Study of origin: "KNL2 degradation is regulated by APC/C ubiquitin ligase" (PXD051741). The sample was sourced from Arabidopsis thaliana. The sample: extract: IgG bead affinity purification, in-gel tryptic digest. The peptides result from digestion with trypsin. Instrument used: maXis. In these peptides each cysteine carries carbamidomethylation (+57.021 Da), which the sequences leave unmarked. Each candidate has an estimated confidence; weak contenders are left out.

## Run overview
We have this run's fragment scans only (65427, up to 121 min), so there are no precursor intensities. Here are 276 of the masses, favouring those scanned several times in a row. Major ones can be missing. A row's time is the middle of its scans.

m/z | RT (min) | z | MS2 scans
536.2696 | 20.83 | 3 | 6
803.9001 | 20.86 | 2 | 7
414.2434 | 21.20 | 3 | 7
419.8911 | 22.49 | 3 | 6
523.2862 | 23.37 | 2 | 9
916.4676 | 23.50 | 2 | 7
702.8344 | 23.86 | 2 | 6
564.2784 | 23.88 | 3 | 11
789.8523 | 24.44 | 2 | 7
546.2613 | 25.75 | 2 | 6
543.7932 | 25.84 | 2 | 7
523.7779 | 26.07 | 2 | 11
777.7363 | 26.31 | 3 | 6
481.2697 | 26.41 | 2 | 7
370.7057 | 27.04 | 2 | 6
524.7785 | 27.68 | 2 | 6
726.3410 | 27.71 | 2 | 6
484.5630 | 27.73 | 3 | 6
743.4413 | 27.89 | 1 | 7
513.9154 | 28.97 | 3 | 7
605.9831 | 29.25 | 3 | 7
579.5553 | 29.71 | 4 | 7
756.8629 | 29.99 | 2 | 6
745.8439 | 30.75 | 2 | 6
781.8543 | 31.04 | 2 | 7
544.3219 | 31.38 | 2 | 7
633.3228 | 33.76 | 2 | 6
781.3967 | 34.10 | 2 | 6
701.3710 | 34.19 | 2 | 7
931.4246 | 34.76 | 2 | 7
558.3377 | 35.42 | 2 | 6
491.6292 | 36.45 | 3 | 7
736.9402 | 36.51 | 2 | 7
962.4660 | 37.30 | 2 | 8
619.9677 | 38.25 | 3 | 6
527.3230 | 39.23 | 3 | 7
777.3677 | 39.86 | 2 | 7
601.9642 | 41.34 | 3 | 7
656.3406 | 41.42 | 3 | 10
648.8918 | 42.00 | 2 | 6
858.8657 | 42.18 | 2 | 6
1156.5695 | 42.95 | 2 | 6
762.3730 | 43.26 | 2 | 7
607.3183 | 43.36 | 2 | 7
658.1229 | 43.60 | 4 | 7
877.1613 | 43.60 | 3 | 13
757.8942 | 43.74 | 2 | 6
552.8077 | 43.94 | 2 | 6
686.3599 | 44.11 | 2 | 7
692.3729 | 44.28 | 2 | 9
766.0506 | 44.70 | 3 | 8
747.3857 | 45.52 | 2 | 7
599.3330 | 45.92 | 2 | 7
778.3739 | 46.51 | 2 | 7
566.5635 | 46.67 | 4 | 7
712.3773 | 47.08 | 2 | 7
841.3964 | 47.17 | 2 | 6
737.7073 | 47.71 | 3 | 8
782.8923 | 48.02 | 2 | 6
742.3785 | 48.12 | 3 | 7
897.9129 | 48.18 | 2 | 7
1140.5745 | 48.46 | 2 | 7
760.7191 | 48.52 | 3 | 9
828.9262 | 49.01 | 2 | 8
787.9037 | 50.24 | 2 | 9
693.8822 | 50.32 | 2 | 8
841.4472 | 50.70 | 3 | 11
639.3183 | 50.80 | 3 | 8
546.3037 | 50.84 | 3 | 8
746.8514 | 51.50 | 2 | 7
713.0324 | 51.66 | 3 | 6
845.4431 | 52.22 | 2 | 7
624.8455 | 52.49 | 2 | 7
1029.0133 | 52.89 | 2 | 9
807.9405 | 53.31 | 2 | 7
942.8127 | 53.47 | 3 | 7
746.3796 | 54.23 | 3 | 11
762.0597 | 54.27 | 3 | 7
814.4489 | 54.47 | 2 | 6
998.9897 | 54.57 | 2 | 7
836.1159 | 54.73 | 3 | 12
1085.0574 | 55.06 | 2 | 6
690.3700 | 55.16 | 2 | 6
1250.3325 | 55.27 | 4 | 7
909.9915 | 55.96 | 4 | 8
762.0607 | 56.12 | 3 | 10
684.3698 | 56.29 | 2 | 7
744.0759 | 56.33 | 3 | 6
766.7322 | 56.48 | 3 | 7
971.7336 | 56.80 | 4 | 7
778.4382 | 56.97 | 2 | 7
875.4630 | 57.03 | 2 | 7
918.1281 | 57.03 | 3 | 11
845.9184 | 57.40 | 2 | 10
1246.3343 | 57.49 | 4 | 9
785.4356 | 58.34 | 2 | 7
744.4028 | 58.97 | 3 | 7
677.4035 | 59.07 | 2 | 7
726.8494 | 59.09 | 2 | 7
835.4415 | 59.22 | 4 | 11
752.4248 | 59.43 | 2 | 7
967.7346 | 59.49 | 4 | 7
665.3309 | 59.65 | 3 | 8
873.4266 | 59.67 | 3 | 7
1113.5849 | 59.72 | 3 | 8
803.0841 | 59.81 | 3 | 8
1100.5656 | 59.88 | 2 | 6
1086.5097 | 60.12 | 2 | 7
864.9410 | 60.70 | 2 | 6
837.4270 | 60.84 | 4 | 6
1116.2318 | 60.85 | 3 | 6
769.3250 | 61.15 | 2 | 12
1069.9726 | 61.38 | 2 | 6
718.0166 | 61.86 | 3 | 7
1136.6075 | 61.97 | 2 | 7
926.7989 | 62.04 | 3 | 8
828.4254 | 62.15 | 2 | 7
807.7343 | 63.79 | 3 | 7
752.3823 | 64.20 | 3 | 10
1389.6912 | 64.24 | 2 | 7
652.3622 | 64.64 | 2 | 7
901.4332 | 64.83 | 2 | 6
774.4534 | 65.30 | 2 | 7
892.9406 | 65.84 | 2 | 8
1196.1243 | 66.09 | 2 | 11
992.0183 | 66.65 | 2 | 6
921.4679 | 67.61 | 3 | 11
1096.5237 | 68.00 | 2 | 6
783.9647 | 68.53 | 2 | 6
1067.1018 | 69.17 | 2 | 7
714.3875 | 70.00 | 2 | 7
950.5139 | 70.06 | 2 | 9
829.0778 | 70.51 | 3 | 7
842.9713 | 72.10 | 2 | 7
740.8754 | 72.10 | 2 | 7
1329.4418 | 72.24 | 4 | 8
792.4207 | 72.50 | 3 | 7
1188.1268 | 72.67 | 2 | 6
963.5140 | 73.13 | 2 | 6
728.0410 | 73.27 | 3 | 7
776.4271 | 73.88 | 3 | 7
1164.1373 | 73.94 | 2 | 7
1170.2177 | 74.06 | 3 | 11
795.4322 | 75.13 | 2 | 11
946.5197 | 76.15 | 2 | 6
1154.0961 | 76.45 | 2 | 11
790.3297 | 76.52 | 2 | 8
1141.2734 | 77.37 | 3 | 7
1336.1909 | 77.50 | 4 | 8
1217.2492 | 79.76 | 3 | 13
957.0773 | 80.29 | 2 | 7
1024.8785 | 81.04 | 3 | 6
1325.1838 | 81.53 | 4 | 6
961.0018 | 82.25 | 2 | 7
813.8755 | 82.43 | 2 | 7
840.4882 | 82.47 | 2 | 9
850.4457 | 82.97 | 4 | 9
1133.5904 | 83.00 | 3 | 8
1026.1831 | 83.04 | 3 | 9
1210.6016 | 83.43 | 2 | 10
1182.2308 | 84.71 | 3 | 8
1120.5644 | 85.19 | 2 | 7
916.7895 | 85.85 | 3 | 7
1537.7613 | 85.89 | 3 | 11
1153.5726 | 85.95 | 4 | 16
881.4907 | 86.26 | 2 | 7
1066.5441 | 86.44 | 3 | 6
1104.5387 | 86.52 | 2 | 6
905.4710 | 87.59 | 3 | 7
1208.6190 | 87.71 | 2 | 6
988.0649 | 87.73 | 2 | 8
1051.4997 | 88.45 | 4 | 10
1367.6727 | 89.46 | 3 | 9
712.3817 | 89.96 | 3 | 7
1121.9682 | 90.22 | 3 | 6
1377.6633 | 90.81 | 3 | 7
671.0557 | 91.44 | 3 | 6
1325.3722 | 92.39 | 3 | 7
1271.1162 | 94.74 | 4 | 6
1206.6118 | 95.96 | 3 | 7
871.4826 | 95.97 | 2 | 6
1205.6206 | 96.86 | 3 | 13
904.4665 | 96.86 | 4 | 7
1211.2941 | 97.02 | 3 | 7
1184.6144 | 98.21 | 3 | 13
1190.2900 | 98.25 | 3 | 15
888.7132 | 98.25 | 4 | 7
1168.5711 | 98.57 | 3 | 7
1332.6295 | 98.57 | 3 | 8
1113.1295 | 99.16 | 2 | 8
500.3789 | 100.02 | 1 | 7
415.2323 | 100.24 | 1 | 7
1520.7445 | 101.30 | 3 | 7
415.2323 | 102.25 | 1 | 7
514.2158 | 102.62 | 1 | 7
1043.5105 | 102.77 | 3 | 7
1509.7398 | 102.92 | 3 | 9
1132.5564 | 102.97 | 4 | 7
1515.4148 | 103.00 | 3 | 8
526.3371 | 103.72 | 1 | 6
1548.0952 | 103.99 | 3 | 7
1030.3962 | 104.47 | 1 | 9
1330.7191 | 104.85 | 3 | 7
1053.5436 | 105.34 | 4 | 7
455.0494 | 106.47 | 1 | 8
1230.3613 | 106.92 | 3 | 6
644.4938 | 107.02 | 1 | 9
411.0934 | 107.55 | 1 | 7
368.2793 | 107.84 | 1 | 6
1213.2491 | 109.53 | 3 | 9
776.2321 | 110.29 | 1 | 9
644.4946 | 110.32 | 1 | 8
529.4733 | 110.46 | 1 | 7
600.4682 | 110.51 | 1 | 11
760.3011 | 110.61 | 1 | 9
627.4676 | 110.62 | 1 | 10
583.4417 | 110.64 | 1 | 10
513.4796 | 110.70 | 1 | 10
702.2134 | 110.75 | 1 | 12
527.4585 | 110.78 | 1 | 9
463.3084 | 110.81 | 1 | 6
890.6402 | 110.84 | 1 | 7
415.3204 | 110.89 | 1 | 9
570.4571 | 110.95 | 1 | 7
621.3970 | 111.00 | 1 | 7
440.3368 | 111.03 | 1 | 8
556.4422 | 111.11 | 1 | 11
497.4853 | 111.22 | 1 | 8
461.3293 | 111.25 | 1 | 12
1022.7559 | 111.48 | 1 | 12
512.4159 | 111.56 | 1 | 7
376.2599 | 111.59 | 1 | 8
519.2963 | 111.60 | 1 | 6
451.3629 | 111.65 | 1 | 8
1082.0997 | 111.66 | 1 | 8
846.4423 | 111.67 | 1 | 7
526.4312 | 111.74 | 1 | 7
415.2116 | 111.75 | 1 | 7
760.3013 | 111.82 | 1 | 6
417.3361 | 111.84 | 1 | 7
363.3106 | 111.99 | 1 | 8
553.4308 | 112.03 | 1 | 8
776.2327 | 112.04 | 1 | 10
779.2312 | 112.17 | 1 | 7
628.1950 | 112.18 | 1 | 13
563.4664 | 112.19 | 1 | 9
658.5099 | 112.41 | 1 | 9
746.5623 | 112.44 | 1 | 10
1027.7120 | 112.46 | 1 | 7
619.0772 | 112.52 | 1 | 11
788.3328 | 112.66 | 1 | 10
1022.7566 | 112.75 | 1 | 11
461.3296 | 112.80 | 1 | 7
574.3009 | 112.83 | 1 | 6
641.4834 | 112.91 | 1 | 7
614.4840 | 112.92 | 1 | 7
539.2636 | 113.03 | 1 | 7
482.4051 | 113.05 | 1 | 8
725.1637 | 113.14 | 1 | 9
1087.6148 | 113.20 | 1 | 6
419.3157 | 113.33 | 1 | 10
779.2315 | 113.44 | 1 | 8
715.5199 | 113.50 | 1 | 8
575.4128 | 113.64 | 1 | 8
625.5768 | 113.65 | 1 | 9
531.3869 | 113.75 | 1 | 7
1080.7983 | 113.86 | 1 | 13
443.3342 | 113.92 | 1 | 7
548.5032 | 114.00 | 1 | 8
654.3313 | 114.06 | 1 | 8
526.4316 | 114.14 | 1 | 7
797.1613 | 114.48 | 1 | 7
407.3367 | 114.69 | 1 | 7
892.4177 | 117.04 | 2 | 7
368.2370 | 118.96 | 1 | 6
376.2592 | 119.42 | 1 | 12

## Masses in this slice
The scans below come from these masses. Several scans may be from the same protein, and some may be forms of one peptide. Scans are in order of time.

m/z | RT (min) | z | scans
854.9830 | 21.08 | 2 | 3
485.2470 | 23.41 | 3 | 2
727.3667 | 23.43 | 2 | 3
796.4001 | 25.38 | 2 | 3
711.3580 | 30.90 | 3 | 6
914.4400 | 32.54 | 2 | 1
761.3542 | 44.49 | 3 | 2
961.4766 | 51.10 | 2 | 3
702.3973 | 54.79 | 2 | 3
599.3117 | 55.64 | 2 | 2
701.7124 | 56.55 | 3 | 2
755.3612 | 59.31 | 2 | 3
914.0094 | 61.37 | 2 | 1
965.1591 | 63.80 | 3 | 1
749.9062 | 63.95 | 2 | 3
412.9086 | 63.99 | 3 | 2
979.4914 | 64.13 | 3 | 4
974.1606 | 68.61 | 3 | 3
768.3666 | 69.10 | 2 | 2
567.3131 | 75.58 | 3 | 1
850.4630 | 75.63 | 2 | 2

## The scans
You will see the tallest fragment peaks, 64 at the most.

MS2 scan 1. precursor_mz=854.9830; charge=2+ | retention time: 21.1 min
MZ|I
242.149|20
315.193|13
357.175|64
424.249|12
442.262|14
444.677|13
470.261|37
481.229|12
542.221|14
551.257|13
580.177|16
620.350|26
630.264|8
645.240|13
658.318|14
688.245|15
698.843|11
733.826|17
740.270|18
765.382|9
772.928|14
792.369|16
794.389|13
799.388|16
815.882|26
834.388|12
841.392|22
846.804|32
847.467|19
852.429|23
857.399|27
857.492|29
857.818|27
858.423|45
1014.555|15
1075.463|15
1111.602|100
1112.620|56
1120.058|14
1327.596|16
Rank 1: VEQLKPGTTGHTLTVK
Confidence: 90%
Explained peaks:
357.18,b3
442.26,a4
470.26,b4
551.26,int(PGTTGH)
620.35,y12++
772.93,b15-H2O++
1014.56,y10
1111.60,y11

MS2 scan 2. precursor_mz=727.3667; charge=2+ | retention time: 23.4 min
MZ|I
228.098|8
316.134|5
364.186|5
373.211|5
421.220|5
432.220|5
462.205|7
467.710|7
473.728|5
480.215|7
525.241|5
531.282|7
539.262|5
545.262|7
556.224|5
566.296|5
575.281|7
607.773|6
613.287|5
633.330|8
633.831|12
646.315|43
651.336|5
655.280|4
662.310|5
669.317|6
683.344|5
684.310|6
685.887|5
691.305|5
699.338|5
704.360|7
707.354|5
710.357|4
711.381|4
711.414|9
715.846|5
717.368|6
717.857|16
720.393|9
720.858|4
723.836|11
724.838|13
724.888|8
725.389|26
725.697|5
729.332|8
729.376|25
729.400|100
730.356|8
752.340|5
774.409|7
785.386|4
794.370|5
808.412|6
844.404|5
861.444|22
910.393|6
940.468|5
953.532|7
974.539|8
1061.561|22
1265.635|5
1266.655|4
Rank 1: STGFSLSKPESSAR
Confidence: 90%
Explained peaks:
228.10,b3-H2O
462.21,b5-H2O
480.22,b5
531.28,y10++
575.28,b6-H2O
633.33,y12++
646.32,y6
662.31,b7-H2O
774.41,y7
808.41,b8
844.40,y8-NH3
861.44,y8
974.54,y9
1061.56,y10
1265.64,y12

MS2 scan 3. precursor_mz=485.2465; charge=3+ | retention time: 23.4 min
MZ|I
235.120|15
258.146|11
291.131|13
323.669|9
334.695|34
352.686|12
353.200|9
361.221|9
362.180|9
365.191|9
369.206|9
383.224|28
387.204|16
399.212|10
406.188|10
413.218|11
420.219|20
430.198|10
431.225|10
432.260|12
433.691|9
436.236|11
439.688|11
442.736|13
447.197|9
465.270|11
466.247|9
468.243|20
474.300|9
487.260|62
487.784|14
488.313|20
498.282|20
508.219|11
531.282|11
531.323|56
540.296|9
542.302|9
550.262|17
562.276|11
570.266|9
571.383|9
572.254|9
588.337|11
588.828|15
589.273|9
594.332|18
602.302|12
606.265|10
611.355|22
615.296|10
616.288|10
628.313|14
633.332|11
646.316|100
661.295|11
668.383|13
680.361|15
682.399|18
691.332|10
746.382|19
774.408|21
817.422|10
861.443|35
Same neutral mass as scan 2, at another charge and at about the same time. Recurring here: that scan's y6, y7, y8, y10++ and y12++.
Rank 1: STGFSLSKPESSAR
Confidence: 90%
Explained peaks:
420.22,y4
431.23,y8++
531.28,y10++
628.31,y6-H2O
633.33,y12++
646.32,y6
774.41,y7
861.44,y8

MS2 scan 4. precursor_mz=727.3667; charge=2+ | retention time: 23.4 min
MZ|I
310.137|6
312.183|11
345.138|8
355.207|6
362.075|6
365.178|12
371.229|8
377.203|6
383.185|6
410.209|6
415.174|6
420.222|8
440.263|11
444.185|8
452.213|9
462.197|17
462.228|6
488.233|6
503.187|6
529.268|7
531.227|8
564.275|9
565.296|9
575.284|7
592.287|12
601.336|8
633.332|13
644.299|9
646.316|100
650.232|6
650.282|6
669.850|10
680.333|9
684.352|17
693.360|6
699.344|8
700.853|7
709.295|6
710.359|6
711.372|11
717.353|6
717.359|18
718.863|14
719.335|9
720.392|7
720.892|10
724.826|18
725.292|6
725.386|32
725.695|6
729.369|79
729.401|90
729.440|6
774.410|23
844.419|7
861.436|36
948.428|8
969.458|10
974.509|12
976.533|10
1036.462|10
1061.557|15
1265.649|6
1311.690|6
Same precursor as scan 2 and at about the same time. Recurring here: scan 2's y6, y7, y8, y10, y12 and y12++.
Rank 1: STGFSLSKPESSAR
Confidence: 99%
Explained peaks:
420.22,y4
462.20,b5-H2O
575.28,b6-H2O
633.33,y12++
646.32,y6
680.33,b7
718.86,parent-NH3++
774.41,y7
844.42,y8-NH3
861.44,y8
974.51,y9
1061.56,y10
1265.65,y12

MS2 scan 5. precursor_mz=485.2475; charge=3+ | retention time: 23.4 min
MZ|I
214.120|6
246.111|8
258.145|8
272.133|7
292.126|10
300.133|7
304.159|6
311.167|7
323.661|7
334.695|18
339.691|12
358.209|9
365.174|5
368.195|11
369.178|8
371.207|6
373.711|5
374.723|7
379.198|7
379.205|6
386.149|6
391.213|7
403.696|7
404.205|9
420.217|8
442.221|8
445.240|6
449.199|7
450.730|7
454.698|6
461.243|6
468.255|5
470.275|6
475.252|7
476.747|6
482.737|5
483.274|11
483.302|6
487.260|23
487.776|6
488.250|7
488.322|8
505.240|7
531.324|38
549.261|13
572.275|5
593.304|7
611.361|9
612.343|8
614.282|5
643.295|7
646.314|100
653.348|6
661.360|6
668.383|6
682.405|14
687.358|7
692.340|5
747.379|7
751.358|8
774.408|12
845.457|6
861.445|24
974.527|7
Same neutral mass as scan 2, in a different charge state and at about the same time. Recurring here: scan 2's y6, y7, y8 and y9.
Rank 1: STGFSLSKPESSAR
Confidence: 99%
Explained peaks:
246.11,b3
323.66,y6++
379.20,y7-NH3++
420.22,y4
487.78,y9++
549.26,y5
593.30,b6
646.31,y6
774.41,y7
861.45,y8
974.53,y9

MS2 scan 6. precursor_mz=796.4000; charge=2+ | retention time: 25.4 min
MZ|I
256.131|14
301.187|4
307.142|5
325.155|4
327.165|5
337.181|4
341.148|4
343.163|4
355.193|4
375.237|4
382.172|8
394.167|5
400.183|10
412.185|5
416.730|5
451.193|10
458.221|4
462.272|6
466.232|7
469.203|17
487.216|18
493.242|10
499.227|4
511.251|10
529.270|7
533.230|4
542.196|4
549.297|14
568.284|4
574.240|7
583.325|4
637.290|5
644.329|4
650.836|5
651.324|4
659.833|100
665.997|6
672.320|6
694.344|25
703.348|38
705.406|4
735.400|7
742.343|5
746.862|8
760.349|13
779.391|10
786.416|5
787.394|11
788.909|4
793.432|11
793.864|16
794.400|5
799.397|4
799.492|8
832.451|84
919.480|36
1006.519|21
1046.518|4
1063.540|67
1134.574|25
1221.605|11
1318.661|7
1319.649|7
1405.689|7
Rank 1: VSSPSAGSSPSVSSSIR
Confidence: 99%
Explained peaks:
256.13,b3-H2O
343.16,int(SPSA)
375.24,y3
400.18,int(PSAGS)
416.73,y8++
458.22,b5
462.27,y4
487.22,int(PSAGSS)
511.25,b6-H2O
529.27,b6
549.30,y5
650.84,y14-H2O++
651.32,y14-NH3++
659.83,y14++
694.34,y15-H2O++
703.35,y15++
735.40,y7
742.34,b9-H2O
746.86,y16++
760.35,b9
787.39,parent-H2O++
832.45,y8
919.48,y9
1006.52,y10
1046.52,y11-NH3
1063.54,y11
1134.57,y12
1221.61,y13
1318.66,y14
1405.69,y15

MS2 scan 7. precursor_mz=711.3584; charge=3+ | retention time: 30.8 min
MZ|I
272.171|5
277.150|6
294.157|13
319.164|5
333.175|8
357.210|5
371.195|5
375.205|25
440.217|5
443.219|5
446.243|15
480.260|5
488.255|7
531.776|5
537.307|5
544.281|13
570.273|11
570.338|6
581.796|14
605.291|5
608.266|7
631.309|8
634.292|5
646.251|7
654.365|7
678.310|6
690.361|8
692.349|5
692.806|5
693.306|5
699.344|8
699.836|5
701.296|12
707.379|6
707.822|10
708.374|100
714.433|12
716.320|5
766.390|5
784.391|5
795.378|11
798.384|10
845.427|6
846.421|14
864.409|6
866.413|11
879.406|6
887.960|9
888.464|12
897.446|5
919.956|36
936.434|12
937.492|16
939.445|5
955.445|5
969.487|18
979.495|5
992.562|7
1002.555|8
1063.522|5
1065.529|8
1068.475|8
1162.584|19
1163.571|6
Rank 1: GHVFEEM[+15.9949]QRPGTPLYNIK
Confidence: 90%
Explained peaks:
294.16,b3
357.21,y3-NH3
537.31,y4
570.27,b5
692.35,y17+++
693.31,b12++
708.37,y12-H2O++
798.38,b14++
846.42,y14++
887.96,y15-CH4SO++
888.46,y15-CH4SO++ iso1
919.96,y15++
937.49,y16-CH4SO++
969.49,y16++
1002.56,y9

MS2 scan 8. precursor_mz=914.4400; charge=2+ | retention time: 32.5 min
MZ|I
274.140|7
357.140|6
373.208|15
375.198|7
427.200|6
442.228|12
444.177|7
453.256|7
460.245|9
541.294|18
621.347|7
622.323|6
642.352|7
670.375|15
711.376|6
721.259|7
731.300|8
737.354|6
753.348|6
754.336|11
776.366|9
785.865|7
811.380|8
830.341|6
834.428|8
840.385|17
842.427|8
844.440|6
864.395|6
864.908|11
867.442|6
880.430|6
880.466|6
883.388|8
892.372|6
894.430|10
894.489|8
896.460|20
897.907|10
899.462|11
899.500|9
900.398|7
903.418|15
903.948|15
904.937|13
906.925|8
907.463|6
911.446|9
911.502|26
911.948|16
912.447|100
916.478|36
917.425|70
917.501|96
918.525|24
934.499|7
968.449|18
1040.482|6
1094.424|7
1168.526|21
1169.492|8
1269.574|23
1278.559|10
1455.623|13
Rank 1: SSVVSVTEAQSSQYAER
Confidence: 99%
Explained peaks:
274.14,b3
373.21,b4
375.20,y3
442.23,b5-H2O
460.25,b5
541.29,b6-H2O
642.35,b7-H2O
753.35,y6
840.39,y7
842.43,b9-H2O
968.45,y8
1168.53,y10
1269.57,y11

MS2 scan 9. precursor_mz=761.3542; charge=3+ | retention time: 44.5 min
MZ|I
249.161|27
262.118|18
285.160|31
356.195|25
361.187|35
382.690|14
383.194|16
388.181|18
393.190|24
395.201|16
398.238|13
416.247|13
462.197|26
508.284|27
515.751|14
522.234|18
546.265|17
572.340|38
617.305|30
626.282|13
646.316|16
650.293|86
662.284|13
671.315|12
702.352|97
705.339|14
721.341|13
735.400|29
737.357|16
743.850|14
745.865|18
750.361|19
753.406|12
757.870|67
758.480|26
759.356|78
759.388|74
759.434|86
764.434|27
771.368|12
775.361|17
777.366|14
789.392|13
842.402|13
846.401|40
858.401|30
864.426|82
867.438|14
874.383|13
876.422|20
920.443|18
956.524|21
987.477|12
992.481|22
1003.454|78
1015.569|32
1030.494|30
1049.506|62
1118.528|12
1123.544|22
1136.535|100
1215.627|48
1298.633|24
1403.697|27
Rank 1: LYMEARPM[+15.9949]EEGLAEAIDDGR
Confidence: 75%
Close rivals: LYM[+15.9949]EARPMEEGLAEAIDDGR (15%)
Explained peaks (first sequence):
249.16,a2
382.69,b6++
388.18,y7++
462.20,y4
646.32,y6
662.28,b11++
775.36,y7
846.40,y8
1003.45,y18++
Probably mixed in: NFVGQAATSPGISGQTIQESMR (3+, m/z 760.37): b2 262.12, b3 361.19, y3 393.19, y4 522.23, b5 546.27, b6 617.31, y5 650.29, b8 789.39, y7 864.43, b9 876.42, y8 992.48, b11 1030.49, y9 1049.51, y10 1136.54, y13 1403.70

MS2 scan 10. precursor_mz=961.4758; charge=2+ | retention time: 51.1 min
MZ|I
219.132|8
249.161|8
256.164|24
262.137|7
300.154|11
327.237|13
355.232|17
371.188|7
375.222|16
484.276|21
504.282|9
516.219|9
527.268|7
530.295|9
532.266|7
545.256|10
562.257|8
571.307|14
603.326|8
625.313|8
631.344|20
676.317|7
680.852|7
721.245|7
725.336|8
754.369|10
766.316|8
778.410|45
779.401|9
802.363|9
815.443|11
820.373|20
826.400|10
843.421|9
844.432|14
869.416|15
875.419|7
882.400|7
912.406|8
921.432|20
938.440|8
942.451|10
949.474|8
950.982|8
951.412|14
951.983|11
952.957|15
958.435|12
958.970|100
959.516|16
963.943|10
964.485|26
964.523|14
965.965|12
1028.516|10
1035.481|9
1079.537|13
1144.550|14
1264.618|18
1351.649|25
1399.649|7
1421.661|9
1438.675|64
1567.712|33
Rank 1: ALAVESSNADSVFQQLDK
Confidence: 99%
Explained peaks:
256.16,b3
262.14,y2
300.15,int(AVE)
327.24,a4
355.23,b4
375.22,y3
484.28,b5
571.31,b6
631.34,y5
676.32,y12++
754.37,b8-H2O
778.41,y6
826.40,b9-NH3
843.42,b9
869.42,y16++
952.96,parent-NH3++
958.44,b10
964.52,y8
1079.54,y9
1144.55,b12
1264.62,y11
1351.65,y12
1421.66,y13-NH3
1438.68,y13
1567.71,y14

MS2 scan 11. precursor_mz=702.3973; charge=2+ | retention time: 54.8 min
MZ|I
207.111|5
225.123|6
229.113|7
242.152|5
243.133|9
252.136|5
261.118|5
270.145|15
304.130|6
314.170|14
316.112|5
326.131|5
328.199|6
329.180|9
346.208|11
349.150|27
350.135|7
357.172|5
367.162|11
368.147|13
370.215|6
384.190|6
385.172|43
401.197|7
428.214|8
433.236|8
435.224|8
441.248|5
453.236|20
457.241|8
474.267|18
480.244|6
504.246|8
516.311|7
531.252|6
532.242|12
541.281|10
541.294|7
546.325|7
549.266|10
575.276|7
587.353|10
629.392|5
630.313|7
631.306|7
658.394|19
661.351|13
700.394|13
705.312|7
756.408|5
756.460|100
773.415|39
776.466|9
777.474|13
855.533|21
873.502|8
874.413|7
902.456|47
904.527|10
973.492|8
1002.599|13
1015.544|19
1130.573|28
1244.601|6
Rank 1: SLSNFVPILNATK
Confidence: 90%
Explained peaks:
270.15,b3-H2O
349.15,int(SNF)
384.19,b4-H2O
385.17,b4-NH3
433.24,y4
531.25,b5-H2O
532.24,b5-NH3
546.33,y5
549.27,b5
631.31,b6-NH3
756.46,y7
855.53,y8
1002.60,y9

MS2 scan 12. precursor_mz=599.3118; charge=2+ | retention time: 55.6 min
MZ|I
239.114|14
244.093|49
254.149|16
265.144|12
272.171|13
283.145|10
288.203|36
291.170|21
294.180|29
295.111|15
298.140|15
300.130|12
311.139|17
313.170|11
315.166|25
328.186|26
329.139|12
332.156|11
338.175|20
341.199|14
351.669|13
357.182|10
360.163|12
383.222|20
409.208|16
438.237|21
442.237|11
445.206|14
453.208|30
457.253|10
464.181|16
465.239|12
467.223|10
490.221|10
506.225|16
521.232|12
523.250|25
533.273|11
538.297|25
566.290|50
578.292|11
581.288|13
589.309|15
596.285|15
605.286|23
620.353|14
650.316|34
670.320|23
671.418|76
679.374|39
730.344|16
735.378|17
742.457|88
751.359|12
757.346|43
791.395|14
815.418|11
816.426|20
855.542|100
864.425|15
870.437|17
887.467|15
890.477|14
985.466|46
Rank 1: VLDLSFNDFK
Confidence: 99%
Explained peaks:
294.18,y2
328.19,b3
409.21,y3
506.23,y4-NH3
523.25,y4
670.32,y5
757.35,y6
870.44,y7
985.47,y8
Probably mixed in: DAGVIAGLNVLR (2+, m/z 599.35): b3 244.09, y2 288.20, y6 671.42, y7 742.46, y8 855.54

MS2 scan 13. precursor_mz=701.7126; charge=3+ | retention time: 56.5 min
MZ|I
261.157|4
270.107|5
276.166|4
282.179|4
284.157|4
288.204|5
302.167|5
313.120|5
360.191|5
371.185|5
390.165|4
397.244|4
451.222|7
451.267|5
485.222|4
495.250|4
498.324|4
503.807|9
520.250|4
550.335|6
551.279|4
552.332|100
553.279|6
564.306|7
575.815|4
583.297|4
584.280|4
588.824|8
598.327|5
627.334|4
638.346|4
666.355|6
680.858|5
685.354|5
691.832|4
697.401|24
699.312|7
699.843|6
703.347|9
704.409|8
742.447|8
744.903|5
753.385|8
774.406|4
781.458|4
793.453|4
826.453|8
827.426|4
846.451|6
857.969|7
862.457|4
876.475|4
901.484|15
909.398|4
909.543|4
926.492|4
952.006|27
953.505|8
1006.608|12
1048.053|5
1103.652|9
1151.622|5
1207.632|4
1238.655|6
Rank 1: SLTSGGLHLSPNLEFVYLR
Confidence: 99%
Explained peaks:
284.16,b3-H2O
288.20,y2
302.17,b3
451.27,y3
550.34,y4
575.82,y9++
598.33,b7-H2O
697.40,y5
753.39,b8
826.45,y6
857.97,y15++
901.48,y16++
952.01,y17++
953.51,b10

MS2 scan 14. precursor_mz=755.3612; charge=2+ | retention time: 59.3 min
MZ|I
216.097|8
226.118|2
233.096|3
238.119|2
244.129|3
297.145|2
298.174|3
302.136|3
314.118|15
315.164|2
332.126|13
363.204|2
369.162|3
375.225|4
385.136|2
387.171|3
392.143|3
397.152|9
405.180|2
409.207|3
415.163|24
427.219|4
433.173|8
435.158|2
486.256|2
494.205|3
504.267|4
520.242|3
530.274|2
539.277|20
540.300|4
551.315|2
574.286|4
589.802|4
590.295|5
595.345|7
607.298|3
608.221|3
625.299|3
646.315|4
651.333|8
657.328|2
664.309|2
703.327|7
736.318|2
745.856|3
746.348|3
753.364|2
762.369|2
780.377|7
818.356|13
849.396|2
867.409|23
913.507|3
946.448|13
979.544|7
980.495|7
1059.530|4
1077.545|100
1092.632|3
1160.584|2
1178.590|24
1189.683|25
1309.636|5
Rank 1: EAMTPLSEFEDKL
Confidence: 99%
Explained peaks:
233.10,int(MT)
244.13,int(DK)
298.17,int(PLS)
314.12,b3-H2O
332.13,b3
375.23,y3
392.14,int(FED)
405.18,a4
415.16,b4-H2O
427.22,int(PLSE)
433.17,b4
486.26,y4-H2O
504.27,y4
520.24,int(FEDK)
530.27,y9-H2O++
539.28,y9++
574.29,int(PLSEF)
589.80,y10++
625.30,b6-H2O
646.32,y11-H2O++
651.33,y5
703.33,int(PLSEFE)
746.35,parent-H2O++
762.37,y6-H2O
780.38,y6
849.40,y7-H2O
867.41,y7
980.50,y8
1059.53,y9-H2O
1077.55,y9
1160.58,y10-H2O
1178.59,y10
1309.64,y11

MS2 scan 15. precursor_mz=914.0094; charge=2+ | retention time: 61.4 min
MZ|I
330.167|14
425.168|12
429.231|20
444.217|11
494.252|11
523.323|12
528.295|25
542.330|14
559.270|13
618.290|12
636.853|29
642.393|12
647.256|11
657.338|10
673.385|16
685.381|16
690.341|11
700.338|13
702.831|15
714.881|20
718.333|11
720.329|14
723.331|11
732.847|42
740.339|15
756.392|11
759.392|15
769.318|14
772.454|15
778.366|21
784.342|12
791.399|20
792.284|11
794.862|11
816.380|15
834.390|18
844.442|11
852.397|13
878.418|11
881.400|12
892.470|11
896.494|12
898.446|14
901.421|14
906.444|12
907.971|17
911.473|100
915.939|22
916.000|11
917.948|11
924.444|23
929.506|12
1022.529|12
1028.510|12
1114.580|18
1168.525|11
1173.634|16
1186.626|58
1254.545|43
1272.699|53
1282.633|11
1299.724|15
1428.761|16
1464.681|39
Rank 1: VVSLELN[+0.9840]GELVEGNIIK
Confidence: 70%
Explained peaks:
528.30,b5
673.39,y6
714.88,y13++
772.45,y7
1186.63,y11
1299.72,y12
1428.76,y13

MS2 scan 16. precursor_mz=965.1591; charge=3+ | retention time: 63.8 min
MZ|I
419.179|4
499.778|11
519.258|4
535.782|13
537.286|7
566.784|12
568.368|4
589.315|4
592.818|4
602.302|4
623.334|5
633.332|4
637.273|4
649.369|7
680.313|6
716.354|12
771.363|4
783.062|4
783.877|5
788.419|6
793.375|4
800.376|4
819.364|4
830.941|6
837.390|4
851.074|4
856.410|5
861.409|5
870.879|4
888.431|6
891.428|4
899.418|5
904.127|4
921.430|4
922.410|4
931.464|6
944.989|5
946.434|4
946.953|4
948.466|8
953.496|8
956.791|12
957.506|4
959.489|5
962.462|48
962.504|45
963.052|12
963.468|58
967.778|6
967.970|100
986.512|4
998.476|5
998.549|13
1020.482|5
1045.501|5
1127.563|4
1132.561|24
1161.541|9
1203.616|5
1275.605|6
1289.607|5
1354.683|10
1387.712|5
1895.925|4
Rank 1: AILENVIFVHQDESNWPLQDPSTLK
Confidence: 60%
Explained peaks:
499.78,y9++
592.82,y10++
623.33,b6-NH3
788.42,y7
948.47,b16++
959.49,parent-NH3+++
998.55,y9
1127.56,y19++
1895.93,b16

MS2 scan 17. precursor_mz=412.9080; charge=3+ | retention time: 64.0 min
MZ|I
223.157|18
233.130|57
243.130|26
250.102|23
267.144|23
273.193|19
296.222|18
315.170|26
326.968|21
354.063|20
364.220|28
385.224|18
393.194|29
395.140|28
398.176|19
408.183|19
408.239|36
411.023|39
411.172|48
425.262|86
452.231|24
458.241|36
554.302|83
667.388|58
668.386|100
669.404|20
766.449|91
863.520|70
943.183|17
Rank 1: PYLPVLEHLR
Confidence: 99%
Explained peaks:
233.13,a2
408.24,y3-NH3
425.26,y3
554.30,y4
667.39,y5
766.45,y6
863.52,y7

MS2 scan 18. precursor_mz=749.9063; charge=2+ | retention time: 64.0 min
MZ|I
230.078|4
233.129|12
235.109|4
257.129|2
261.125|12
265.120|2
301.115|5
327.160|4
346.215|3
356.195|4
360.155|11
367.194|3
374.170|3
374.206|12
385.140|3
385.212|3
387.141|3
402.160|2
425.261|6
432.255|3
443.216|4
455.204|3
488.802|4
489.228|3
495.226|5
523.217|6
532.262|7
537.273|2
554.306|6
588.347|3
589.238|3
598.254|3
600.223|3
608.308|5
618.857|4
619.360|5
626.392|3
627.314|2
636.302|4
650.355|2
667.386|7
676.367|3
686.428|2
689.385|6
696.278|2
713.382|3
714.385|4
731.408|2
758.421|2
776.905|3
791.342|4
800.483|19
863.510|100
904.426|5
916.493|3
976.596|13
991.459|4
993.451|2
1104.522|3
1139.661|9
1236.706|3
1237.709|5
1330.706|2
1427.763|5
Relative to scan 17, the neutral mass is about 262.10 Da heavier. Recurring here: scan 17's y3, y4, y5 and y7.
Rank 1: DFPYLPVLEHLR
Confidence: 99%
Explained peaks:
233.13,int(PY-CO)
235.11,a2
261.13,int(PY)
360.16,b3
374.21,int(PYL)
425.26,y3
432.26,y7++
488.80,y8++
495.23,a4
523.22,b4
537.27,y4-NH3
554.31,y4
608.31,a5
618.86,y10++
619.36,y10++ iso1
636.30,b5
650.36,y5-NH3
667.39,y5
863.51,y7
976.60,y8
1139.66,y9
1236.71,y10

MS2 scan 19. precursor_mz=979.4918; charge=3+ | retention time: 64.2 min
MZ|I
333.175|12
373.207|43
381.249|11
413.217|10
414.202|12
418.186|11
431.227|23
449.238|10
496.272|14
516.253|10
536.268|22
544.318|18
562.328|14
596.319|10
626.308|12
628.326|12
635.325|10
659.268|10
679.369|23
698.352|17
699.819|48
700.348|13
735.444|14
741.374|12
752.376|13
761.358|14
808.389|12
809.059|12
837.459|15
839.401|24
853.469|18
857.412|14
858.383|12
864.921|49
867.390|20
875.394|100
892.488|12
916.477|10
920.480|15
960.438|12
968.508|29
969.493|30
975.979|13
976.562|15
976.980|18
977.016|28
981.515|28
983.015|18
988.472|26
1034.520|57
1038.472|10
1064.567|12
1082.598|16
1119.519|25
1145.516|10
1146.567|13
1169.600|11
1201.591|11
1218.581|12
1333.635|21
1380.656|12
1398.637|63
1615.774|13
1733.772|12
Rank 1: VIENANVIM[+15.9949]ATYEDPLLGDVQVYPEK
Confidence: 60%
Explained peaks:
373.21,y3
536.27,y4
679.37,y12++
853.47,b8
1034.52,y9

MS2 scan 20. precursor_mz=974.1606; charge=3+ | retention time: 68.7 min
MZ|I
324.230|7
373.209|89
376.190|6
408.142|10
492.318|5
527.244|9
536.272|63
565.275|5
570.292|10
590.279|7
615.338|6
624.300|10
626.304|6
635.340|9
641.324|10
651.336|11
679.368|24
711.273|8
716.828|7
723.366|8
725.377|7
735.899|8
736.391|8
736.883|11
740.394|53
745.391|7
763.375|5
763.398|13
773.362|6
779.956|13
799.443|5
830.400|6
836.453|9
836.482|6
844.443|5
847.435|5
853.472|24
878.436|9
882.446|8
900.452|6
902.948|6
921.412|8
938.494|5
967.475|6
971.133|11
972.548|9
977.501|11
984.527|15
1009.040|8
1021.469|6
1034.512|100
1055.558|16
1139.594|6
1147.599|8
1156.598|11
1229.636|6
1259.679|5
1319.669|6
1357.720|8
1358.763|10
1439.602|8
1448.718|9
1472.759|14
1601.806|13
Rank 1: VIENANVIMATYEDPLLGDVQVYPEK
Confidence: 99%
Explained peaks:
324.23,int(PLL)
373.21,y3
408.14,int(YED)
536.27,y4
624.30,b6-NH3
635.34,y5
641.32,b6
679.37,y12++
723.37,b7-NH3
736.88,y13++
740.39,b7
745.39,y6-H2O
763.40,y6
836.45,b8-NH3
844.44,y7-H2O
853.47,b8
967.48,b9-NH3
977.50,y8
984.53,b9
1034.51,y9
1055.56,b10
1139.59,b11-NH3
1147.60,y10
1156.60,b11
1319.67,b12
1357.72,y12
1448.72,b13
1472.76,y13
1601.81,y14

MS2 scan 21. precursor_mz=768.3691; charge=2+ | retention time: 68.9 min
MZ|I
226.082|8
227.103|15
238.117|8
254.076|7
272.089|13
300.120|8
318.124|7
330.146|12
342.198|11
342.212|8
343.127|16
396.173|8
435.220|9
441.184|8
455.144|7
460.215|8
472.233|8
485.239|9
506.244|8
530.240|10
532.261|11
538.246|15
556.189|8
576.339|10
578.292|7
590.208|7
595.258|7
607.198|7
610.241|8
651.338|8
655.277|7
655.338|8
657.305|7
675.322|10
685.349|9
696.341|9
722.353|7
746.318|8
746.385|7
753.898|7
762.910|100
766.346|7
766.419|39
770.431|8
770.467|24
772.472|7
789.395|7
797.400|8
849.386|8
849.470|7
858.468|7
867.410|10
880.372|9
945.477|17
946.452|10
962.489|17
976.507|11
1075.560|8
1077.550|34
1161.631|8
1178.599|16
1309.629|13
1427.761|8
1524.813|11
Rank 1: [+26.0157]-EAMTPLSEFEDKL
Confidence: 40%
Explained peaks:
227.10,b2
330.15,a3
441.18,b4-H2O
651.34,y5
867.41,y7
962.49,y8-H2O
1077.55,y9
1178.60,y10
1309.63,y11

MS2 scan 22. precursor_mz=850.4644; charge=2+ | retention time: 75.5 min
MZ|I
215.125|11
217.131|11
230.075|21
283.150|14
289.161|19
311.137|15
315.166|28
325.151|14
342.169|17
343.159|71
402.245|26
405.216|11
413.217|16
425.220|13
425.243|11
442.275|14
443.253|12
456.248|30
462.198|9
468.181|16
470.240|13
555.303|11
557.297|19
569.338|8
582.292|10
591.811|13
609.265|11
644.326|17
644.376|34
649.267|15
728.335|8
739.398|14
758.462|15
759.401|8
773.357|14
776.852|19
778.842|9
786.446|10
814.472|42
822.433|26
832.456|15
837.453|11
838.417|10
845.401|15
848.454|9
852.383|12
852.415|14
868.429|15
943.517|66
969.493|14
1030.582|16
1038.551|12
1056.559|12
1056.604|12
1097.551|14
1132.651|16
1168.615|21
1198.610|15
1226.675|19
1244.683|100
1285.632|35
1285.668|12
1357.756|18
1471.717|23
Rank 1: DNLLSTLEGIEILNR
Confidence: 99%
Explained peaks:
230.08,b2
289.16,y2
315.17,a3
325.15,b3-H2O
343.16,b3
402.25,y3
456.25,b4
644.33,b6
644.38,y5
739.40,b7-H2O
814.47,y7
868.43,b8-H2O
943.52,y8
1038.55,b10-H2O
1056.56,b10
1056.60,y9
1226.68,y11-H2O
1244.68,y11
1357.76,y12

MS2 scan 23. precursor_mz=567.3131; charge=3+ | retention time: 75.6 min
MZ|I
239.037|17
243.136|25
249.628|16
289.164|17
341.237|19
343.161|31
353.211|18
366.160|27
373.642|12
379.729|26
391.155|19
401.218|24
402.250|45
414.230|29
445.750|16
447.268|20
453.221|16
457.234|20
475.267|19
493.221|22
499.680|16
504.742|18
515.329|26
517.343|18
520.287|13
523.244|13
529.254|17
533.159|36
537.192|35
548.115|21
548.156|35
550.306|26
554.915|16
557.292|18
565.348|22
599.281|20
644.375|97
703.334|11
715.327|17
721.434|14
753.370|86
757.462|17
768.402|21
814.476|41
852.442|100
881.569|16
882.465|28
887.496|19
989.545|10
The same neutral mass as scan 22, in a different charge state and at about the same time. The peaks in common include that scan's b3, y2, y3, y5 and y7.
Rank 1: DNLLSTLEGIEILNR
Confidence: 99%
Explained peaks:
289.16,y2
343.16,b3
402.25,y3
515.33,y4
520.29,y9-NH3++
644.38,y5
757.46,y6
814.48,y7

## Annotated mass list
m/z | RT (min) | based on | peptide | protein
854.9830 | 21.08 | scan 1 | VEQLKPGTTGHTLTVK | At4g28440
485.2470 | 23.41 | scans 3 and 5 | STGFSLSKPESSAR | AIR9
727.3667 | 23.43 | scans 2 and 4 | STGFSLSKPESSAR | AIR9
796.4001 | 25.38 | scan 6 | VSSPSAGSSPSVSSSIR | AIR9
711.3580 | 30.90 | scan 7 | GHVFEEM[+15.9949]QRPGTPLYNIK | LOS1
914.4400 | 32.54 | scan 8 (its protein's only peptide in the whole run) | SSVVSVTEAQSSQYAER | HAC1 (rests on one peptide)
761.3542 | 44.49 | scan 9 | LYMEARPM[+15.9949]EEGLAEAIDDGR (site uncertain) | LOS1
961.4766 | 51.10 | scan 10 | ALAVESSNADSVFQQLDK | RAD50
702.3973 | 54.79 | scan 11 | SLSNFVPILNATK | AIR9
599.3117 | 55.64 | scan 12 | VLDLSFNDFK | AIR9
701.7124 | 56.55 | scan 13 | SLTSGGLHLSPNLEFVYLR | AIR9
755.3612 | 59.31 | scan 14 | EAMTPLSEFEDKL | LOS1
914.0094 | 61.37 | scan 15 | VVSLELN[+0.9840]GELVEGNIIK (uncertain) | AIR9, if the peptide is right
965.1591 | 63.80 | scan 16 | AILENVIFVHQDESNWPLQDPSTLK (uncertain) | RAD50, if the peptide is right
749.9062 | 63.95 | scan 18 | DFPYLPVLEHLR | AIR9
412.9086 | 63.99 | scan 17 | PYLPVLEHLR | AIR9
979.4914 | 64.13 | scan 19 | VIENANVIM[+15.9949]ATYEDPLLGDVQVYPEK (uncertain) | LOS1, if the peptide is right
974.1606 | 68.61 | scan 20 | VIENANVIMATYEDPLLGDVQVYPEK | LOS1
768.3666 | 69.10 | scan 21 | [+26.0157]-EAMTPLSEFEDKL (only a guess) | LOS1, if the peptide is right
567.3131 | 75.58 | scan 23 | DNLLSTLEGIEILNR | AIR9
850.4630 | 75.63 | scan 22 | DNLLSTLEGIEILNR | AIR9

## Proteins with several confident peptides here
- Scans 2, 3, 4, 5, 6, 11, 12, 13, 17, 18, 22 and 23: 8 peptides of 187-kDa microtubule-associated protein AIR9 (AIR9, F4IIU4). These scans cover residues 156-169, 211-227, 282-315, 318-327, 398-409 and 538-550 of its 1708 residues. Scan 15 may belong here too.
- Scans 7, 9, 14 and 20: 4 peptides of Elongation factor 2 (LOS1, Q9ASR1). These scans cover residues 181-206, 587-606, 753-770 and 831-843 of its 843 residues. Scans 19 and 21 may belong here too.